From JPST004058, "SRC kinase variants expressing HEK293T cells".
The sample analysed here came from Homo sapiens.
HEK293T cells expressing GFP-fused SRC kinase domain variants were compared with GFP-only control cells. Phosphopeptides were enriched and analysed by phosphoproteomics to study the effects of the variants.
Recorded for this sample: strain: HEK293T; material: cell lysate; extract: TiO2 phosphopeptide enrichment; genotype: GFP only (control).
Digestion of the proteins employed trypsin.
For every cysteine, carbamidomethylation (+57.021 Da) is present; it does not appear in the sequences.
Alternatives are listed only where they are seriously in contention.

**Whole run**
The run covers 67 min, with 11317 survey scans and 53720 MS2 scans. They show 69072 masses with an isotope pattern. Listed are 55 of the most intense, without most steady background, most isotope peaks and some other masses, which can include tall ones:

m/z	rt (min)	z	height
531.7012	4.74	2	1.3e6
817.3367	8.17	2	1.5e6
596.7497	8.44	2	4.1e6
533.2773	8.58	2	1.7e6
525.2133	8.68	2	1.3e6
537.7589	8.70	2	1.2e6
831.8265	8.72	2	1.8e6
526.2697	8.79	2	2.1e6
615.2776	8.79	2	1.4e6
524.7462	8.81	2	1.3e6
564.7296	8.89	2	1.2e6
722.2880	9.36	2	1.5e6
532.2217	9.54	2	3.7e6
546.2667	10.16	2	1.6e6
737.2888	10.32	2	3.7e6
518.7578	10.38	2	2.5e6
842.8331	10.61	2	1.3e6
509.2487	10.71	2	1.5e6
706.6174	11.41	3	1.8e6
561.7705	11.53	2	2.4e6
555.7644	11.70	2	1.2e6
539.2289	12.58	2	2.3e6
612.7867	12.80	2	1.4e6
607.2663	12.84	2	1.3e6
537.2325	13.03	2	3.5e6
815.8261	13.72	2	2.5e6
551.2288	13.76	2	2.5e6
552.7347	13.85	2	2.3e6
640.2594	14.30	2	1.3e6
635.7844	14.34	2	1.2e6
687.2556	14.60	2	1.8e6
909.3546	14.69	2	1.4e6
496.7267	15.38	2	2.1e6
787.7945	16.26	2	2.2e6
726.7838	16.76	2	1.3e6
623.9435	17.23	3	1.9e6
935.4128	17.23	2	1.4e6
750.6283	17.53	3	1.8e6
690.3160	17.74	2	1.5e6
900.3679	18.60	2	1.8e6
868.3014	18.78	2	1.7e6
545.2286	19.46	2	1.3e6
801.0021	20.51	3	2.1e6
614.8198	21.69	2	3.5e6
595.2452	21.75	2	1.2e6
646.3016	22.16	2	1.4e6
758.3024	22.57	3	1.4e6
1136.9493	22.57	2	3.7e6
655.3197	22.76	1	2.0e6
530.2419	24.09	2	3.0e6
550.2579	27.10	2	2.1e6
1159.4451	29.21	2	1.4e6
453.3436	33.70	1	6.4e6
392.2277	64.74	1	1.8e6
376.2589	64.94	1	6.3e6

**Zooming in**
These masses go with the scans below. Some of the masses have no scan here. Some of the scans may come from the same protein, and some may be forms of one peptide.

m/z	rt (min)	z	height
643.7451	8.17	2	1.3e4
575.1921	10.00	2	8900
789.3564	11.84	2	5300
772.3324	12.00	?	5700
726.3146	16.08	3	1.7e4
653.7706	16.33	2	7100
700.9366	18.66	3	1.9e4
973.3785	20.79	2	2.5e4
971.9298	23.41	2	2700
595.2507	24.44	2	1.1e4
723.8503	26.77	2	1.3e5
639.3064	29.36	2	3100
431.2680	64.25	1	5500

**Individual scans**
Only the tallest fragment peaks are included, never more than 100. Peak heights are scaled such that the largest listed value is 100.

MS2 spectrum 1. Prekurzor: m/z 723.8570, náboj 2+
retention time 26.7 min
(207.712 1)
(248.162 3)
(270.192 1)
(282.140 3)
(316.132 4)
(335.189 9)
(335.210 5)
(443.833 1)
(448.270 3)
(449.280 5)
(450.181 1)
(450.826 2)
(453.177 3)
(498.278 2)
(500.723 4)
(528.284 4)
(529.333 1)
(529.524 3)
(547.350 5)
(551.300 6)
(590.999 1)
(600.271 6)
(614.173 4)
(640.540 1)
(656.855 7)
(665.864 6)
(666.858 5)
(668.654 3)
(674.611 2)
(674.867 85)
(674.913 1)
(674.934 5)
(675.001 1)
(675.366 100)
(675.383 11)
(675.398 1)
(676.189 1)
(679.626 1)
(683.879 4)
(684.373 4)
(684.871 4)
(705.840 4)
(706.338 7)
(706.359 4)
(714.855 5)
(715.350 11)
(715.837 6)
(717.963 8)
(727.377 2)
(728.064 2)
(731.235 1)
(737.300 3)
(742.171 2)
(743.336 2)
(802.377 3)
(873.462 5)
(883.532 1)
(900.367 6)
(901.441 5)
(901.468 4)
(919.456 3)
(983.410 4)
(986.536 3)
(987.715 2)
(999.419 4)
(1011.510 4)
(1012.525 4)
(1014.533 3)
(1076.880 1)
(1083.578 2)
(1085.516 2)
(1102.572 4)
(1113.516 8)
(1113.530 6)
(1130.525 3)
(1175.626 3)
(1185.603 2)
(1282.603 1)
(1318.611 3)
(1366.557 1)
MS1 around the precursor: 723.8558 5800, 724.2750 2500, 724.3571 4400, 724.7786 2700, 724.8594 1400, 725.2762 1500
Peptide: RLS[Phospho]GNEYVLSTK
Assignment confidence: 98%
Alternative assignments: none
Source protein: High affinity cAMP-specific and IBMX-insensitive 3',5'-cyclic phosphodiesterase 8A (PDE8A, O60658)
Labelled peaks: [(248.162, "y2"), (270.192, "b2"), (335.189, "y3"), (448.270, "y4"), (529.333, "y5-H2O"), (547.350, "y5"), (600.271, "b10++"), (674.867, "precursor-H3PO4++"), (714.855, "precursor-H2O++"), (715.350, "precursor-NH3++"), (737.300, "b6"), (802.377, "b7-H3PO4"), (900.367, "b7"), (901.441, "b8-H3PO4"), (999.419, "b8"), (1014.533, "b9-H3PO4"), (1282.603, "b11-H2O")]

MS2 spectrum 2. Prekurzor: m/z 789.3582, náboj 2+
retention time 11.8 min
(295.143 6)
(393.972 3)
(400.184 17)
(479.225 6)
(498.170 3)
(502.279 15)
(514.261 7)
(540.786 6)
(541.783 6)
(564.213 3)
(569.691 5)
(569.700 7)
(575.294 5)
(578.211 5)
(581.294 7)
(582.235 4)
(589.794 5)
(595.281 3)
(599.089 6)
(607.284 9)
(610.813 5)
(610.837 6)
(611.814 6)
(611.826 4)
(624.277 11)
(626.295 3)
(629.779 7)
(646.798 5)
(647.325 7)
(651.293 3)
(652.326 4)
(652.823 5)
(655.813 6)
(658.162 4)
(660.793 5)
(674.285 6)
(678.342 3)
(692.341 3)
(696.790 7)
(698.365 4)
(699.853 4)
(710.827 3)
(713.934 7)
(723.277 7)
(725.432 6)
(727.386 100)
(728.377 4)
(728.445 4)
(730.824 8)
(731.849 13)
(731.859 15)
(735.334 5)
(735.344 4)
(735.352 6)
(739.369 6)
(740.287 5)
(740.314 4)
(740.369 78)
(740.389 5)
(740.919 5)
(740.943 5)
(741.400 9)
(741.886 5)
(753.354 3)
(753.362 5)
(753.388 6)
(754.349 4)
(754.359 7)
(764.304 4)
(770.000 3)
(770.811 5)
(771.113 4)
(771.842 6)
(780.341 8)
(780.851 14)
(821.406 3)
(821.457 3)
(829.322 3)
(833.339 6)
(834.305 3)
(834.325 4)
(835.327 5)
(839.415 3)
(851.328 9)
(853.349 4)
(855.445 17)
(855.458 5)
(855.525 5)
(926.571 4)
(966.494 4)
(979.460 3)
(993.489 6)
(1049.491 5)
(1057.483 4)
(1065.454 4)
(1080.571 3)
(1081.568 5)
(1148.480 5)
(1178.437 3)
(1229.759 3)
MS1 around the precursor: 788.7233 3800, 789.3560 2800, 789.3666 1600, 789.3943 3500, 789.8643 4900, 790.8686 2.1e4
Peptide: SATAS[Phospho]PQQPQAQQR
Assignment confidence: 99%
Alternative assignments: none
Source protein: Isoform 4 of Sorbin and SH3 domain-containing protein 1 (SORBS1, Q9BX66-4) (or a close relative)
Labelled peaks: [(400.184, "b5-H3PO4"), (498.170, "b5"), (502.279, "y4"), (540.786, "y9++"), (575.294, "y10-H3PO4++"), (610.813, "y11-H3PO4++"), (624.277, "y10++"), (651.293, "y11-NH3++"), (723.277, "b7"), (727.386, "y6"), (740.369, "precursor-H3PO4++"), (753.354, "b8-H3PO4"), (780.341, "precursor-H2O++"), (780.851, "precursor-NH3++"), (833.339, "b8-H2O"), (834.305, "b8-NH3"), (851.328, "b8"), (855.445, "y7"), (966.494, "y8-NH3"), (1049.491, "b11-H3PO4"), (1080.571, "y9")]

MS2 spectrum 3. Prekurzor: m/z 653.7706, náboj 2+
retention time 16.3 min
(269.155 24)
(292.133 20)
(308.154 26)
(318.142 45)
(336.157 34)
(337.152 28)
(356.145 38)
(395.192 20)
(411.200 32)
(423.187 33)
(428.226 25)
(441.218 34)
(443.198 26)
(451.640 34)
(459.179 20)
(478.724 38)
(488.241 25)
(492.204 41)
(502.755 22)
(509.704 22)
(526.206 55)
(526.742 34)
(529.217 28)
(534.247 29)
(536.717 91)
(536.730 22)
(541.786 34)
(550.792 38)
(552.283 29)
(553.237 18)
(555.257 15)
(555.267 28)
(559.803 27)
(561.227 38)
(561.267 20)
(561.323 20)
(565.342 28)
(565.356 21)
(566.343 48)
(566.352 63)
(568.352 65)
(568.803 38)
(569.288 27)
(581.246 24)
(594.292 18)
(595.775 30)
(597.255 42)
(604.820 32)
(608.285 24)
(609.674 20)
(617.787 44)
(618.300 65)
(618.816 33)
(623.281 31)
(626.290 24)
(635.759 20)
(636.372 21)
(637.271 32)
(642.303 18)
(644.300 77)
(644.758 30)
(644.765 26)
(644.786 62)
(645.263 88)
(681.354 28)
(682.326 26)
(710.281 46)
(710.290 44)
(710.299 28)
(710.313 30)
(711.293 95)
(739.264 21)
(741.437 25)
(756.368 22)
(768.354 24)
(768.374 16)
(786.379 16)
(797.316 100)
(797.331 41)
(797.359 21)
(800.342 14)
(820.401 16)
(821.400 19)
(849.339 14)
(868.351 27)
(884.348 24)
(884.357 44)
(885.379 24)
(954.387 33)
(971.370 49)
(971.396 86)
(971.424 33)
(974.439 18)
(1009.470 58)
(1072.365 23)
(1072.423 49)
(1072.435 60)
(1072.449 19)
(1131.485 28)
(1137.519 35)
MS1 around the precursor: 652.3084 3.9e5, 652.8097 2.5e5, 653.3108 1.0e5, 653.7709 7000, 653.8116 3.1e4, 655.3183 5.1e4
Peptide: SFTSSSPSS[Phospho]PSR
Assignment confidence: 50%
Alternative assignments: SFTSSSPSSPS[Phospho]R (prob. 45%)
The doubt is over which residue is modified.
Source protein: Sorbin and SH3 domain-containing protein 2 (SORBS2, O94875)
Labelled peaks under the best match: [(318.142, "b3-H2O"), (336.157, "b3"), (395.192, "a4"), (423.187, "b4"), (428.226, "y4-H3PO4"), (492.204, "b5-H2O"), (526.206, "y4"), (536.717, "y10++"), (561.267, "y11-H3PO4++"), (597.255, "b6"), (644.765, "precursor-H2O++"), (645.263, "precursor-NH3++"), (710.290, "y6"), (786.379, "y8-H3PO4"), (797.316, "y7"), (884.348, "y8"), (971.396, "y9"), (974.439, "y10-H3PO4"), (1072.435, "y10")]

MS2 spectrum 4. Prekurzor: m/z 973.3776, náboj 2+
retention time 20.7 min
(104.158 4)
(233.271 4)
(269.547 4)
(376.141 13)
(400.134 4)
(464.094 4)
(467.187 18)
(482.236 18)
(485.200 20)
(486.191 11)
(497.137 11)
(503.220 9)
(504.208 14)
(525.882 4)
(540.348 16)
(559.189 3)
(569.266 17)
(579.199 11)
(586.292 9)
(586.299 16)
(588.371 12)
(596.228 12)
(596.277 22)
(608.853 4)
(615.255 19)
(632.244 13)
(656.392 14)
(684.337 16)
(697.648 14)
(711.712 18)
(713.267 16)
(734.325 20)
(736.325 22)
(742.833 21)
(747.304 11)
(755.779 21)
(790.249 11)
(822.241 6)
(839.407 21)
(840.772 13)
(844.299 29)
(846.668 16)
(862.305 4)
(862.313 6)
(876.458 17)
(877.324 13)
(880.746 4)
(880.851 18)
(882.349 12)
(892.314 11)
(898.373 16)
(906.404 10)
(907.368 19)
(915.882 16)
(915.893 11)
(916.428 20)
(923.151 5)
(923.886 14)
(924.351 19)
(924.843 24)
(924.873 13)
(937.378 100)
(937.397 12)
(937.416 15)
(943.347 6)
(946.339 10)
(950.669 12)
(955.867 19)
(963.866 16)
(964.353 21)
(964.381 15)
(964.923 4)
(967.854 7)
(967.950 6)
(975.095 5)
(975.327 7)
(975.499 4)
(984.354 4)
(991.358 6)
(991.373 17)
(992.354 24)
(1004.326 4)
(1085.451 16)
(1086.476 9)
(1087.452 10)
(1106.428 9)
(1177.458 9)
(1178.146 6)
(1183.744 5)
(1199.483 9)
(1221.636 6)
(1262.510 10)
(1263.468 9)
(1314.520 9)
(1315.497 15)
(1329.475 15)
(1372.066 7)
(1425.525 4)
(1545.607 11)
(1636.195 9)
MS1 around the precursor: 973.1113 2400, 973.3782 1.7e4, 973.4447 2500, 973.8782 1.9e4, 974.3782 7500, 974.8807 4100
Peptide: EGNTTEDDFPSS[Phospho]PGNGNK
Assignment confidence: 75%
Alternative assignments: EGNTTEDDFPS[Phospho]SPGNGNK (prob. 10%)
The doubt is over which residue is modified.
Source protein: Pre-mRNA-splicing regulator WTAP (WTAP, Q15007)
Labelled peaks under the best match: [(485.200, "b5-H2O"), (486.191, "b5-NH3"), (569.266, "y6-NH3"), (586.292, "y6"), (632.244, "b6"), (713.267, "y13-H2O++"), (839.407, "y9-H3PO4"), (844.299, "b8-H2O"), (862.305, "b8"), (937.378, "y9"), (964.381, "precursor-H2O++"), (991.358, "b9-H2O"), (992.354, "b9-NH3"), (1106.428, "b10"), (1199.483, "y11"), (1314.520, "y12"), (1425.525, "y13-H2O")]

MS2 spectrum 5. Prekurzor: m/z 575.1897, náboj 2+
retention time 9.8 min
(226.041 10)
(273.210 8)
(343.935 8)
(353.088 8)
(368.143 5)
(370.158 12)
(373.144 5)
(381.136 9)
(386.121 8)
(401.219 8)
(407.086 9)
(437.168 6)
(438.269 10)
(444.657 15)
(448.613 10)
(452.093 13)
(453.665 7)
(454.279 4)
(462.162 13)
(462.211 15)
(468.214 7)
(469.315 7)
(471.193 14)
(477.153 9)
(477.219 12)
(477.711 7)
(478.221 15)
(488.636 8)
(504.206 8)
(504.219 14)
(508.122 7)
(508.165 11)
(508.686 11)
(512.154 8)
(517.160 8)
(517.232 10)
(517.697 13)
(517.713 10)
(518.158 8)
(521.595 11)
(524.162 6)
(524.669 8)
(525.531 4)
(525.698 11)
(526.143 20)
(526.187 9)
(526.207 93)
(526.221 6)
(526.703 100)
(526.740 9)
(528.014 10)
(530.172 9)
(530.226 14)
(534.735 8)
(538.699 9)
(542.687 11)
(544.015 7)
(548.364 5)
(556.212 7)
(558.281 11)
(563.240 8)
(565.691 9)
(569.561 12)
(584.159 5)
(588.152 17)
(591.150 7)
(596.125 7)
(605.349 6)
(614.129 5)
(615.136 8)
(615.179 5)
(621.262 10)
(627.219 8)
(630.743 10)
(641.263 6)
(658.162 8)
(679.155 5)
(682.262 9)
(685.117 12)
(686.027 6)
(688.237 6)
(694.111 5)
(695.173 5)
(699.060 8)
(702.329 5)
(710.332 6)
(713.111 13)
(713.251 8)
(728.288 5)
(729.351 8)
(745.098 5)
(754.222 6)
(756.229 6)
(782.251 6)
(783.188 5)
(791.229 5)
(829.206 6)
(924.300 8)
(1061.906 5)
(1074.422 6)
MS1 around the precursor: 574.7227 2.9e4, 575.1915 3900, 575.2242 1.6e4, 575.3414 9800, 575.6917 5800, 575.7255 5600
Peptide: none found

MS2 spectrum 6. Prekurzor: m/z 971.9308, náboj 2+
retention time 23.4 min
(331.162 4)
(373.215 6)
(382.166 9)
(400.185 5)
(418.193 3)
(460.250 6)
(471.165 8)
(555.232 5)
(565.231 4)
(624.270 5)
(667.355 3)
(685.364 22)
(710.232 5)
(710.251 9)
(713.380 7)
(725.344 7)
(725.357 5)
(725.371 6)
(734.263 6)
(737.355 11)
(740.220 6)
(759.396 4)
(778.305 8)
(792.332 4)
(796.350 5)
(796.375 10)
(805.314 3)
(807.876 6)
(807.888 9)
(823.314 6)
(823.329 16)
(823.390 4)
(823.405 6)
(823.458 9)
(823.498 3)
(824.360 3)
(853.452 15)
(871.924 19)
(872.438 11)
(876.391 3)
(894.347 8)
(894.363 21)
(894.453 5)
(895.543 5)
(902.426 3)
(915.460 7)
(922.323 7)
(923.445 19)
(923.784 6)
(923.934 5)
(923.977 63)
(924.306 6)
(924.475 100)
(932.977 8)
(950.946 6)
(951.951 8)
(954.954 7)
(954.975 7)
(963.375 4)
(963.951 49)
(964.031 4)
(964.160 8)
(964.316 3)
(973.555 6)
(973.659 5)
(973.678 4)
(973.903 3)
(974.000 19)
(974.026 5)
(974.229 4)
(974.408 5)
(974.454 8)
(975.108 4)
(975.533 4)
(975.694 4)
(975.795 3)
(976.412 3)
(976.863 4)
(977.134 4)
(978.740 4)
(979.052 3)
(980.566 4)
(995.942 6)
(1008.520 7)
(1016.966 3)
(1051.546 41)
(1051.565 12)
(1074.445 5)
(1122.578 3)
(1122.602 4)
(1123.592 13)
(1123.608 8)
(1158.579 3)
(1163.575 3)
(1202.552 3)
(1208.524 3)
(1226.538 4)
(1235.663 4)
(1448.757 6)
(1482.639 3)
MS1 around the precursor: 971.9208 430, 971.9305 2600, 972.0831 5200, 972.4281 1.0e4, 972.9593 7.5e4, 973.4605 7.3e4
Peptide: no peptide assigned

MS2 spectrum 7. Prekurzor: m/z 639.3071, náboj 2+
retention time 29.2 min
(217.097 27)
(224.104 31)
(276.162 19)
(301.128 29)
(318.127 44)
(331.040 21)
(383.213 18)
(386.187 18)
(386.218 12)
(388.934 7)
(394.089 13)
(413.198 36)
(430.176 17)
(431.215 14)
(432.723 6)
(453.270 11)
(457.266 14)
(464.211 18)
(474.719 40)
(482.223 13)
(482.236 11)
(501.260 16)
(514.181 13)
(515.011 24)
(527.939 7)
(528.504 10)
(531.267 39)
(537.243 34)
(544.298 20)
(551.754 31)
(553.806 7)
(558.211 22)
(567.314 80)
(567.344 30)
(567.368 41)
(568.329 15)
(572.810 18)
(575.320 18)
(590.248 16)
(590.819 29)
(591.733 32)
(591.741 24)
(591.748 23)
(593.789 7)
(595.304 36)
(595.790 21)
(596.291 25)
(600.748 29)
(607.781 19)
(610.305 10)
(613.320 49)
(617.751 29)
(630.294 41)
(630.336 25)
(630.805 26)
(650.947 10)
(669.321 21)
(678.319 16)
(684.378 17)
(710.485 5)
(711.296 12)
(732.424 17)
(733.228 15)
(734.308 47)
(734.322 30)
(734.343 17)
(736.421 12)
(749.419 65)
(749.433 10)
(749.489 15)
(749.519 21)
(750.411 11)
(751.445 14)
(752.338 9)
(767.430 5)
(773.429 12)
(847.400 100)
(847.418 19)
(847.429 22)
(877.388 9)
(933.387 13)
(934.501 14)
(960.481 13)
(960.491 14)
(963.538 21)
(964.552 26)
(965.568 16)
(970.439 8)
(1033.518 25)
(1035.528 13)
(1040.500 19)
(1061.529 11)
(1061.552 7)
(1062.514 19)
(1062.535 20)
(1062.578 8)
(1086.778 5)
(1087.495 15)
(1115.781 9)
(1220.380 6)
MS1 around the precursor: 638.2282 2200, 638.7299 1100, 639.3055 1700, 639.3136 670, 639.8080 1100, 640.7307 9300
Peptide: SETILS[Phospho]PPPEK
Assignment confidence: 99%
Alternative assignments: none
Source protein: Core histone macro-H2A.2 (MACROH2A2, Q9P0M6)
Labelled peaks: [(318.127, "b3"), (431.215, "b4"), (457.266, "internal ETIL"), (531.267, "y9++"), (544.298, "b5"), (567.314, "y5"), (595.790, "y10++"), (596.291, "y10++ isotope"), (613.320, "b6-H3PO4"), (711.296, "b6"), (734.308, "y6"), (749.419, "y7-H3PO4"), (847.400, "y7"), (960.481, "y8"), (1033.518, "b10-H3PO4"), (1061.529, "y9")]

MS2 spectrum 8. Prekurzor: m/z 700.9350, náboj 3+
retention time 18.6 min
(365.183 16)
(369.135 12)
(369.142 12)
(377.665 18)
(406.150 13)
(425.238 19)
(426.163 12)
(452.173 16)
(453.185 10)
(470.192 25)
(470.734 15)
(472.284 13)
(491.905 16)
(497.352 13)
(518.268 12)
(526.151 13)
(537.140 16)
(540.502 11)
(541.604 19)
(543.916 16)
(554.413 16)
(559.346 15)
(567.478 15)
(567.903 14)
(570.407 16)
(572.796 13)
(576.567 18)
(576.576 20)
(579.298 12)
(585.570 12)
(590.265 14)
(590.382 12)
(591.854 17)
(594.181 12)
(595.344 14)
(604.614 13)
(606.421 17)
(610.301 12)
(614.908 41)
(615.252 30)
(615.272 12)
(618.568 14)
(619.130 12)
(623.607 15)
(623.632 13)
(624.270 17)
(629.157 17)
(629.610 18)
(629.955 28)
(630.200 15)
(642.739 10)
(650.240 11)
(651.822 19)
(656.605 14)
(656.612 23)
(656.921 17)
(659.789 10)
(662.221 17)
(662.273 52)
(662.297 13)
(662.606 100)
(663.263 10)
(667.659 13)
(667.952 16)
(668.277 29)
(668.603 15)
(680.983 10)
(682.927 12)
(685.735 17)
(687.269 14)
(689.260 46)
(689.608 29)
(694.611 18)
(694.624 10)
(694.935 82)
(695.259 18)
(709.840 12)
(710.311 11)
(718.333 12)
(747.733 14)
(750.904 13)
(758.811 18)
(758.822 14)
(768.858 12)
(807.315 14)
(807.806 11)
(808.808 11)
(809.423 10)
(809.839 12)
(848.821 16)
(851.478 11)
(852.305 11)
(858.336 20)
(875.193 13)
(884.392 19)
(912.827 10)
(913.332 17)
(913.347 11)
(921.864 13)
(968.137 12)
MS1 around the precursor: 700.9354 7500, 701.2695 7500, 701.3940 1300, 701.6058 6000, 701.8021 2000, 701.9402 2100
Peptide: EEQT[Phospho]DTS[Phospho]DGESVTHHIR
Assignment confidence: 70%
Alternative assignments: EEQTDT[Phospho]S[Phospho]DGESVTHHIR (prob. 10%); EEQT[Phospho]DT[Phospho]SDGESVTHHIR (prob. 5%)
The doubt is over which residue is modified.
Source protein: Guanine nucleotide-binding protein-like 1 (GNL1, P36915)
Labelled peaks under the best match: [(369.142, "b3-H2O"), (425.238, "y7++"), (470.192, "b4-H3PO4"), (518.268, "y9++"), (610.301, "y11-H3PO4++"), (614.908, "y15+++"), (668.277, "precursor-H3PO4+++"), (694.935, "precursor-H2O+++"), (695.259, "precursor-NH3+++"), (718.333, "y13-H3PO4++"), (758.811, "y13-NH3++"), (848.821, "y14-H2O++"), (913.347, "y15-NH3++"), (921.864, "y15++")]

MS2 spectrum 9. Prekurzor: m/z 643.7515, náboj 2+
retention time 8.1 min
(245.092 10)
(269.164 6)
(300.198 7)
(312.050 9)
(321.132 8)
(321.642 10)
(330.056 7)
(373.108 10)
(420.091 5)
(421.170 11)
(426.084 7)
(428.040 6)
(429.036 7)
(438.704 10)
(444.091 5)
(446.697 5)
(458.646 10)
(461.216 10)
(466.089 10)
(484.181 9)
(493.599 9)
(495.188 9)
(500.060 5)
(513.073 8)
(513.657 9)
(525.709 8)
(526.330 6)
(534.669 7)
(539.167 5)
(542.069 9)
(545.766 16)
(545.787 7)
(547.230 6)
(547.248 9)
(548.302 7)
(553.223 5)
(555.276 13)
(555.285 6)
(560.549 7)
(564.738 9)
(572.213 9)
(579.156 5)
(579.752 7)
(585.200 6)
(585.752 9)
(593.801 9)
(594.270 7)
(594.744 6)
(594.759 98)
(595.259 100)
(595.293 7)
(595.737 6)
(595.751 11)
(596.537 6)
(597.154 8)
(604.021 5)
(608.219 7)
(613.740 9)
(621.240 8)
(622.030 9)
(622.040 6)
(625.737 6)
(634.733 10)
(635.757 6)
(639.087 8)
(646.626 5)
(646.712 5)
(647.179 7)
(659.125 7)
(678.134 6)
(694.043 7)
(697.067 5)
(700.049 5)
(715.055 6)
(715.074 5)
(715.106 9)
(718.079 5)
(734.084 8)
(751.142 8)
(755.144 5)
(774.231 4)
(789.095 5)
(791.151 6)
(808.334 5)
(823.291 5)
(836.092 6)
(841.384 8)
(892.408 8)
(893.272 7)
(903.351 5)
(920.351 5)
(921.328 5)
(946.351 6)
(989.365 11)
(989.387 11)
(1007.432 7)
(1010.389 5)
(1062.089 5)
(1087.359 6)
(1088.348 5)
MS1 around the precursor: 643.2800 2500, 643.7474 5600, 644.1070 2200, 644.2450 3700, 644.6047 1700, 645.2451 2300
Peptide: no reliable match

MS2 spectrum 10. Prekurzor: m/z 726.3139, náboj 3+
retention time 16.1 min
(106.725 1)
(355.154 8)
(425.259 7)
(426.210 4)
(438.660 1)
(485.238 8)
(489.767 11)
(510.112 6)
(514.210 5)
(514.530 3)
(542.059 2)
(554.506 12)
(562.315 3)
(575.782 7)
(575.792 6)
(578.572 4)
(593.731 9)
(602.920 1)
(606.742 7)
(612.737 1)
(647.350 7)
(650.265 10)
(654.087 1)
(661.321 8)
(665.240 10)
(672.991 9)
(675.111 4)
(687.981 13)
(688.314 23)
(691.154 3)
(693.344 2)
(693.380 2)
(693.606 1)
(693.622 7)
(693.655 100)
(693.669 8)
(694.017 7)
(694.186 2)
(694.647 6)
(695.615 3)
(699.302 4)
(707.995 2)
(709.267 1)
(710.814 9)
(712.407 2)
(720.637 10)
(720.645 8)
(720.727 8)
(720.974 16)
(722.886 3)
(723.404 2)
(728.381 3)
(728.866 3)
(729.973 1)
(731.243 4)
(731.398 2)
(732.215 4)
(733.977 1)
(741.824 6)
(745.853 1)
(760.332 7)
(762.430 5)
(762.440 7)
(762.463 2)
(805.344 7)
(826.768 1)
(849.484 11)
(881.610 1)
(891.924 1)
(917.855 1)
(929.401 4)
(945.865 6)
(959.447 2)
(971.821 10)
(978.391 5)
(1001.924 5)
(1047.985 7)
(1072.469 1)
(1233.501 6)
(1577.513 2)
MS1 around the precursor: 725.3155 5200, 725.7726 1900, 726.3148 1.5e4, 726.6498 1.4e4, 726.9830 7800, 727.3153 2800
Peptide: REEQTDTS[Phospho]DGESVTHHIR
Assignment confidence: 50%
Alternative assignments: REEQT[Phospho]DTSDGESVTHHIR (prob. 20%); REEQTDT[Phospho]SDGESVTHHIR (prob. 15%)
The doubt is over which residue is modified.
Source protein: Guanine nucleotide-binding protein-like 1 (GNL1, P36915)
Labelled peaks under the best match: [(425.259, "y3"), (489.767, "y8++"), (562.315, "y4"), (575.782, "y10++"), (650.265, "y11-H2O++"), (693.655, "precursor-H3PO4+++"), (720.637, "precursor-NH3+++"), (720.974, "precursor-NH3+++ isotope"), (762.440, "y6"), (849.484, "y7"), (929.401, "b8-H3PO4"), (1001.924, "b17++")]

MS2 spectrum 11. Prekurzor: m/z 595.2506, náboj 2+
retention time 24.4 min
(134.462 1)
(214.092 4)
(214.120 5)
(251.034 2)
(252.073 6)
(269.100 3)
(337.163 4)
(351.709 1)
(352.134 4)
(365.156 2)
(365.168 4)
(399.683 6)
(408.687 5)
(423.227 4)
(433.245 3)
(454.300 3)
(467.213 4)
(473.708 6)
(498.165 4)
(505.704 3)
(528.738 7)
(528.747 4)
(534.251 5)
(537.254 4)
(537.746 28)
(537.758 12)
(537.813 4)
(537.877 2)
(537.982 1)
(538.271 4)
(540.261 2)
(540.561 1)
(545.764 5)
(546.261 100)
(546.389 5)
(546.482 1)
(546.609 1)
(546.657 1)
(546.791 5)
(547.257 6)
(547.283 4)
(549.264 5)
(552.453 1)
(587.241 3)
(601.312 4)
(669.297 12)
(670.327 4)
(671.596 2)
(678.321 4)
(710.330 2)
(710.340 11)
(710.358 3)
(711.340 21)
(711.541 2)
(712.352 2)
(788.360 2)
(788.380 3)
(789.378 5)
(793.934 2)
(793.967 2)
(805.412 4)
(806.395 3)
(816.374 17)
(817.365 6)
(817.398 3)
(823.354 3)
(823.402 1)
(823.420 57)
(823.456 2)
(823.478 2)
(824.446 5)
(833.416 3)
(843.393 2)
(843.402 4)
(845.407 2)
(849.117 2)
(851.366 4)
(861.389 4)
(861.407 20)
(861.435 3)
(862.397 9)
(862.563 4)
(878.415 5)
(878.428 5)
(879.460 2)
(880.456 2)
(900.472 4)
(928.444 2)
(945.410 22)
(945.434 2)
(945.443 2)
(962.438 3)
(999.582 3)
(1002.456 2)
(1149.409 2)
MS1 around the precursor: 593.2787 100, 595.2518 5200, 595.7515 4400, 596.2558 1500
Peptide: no reliable match

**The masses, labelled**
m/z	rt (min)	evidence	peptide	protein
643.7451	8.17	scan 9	not assigned	-
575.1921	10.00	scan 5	not assigned	-
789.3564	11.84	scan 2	SATAS[Phospho]PQQPQAQQR	SORBS1 (or a close relative)
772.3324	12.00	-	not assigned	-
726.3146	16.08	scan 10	REEQTDTS[Phospho]DGESVTHHIR (site uncertain)	GNL1
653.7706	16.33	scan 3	SFTSSSPSS[Phospho]PSR (site uncertain)	SORBS2
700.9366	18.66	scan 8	EEQT[Phospho]DTS[Phospho]DGESVTHHIR (site uncertain)	GNL1
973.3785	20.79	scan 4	EGNTTEDDFPSS[Phospho]PGNGNK (site uncertain)	WTAP
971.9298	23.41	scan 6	not assigned	-
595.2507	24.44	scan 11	not assigned	-
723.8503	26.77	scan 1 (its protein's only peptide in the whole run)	RLS[Phospho]GNEYVLSTK	PDE8A (rests on one peptide)
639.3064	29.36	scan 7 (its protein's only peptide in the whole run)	SETILS[Phospho]PPPEK	MACROH2A2 (rests on one peptide)
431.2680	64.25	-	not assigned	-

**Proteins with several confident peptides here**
- Scans 8 and 10: 2 peptides of Guanine nucleotide-binding protein-like 1 (GNL1, P36915). These scans cover residues 44-61 of its 607 residues.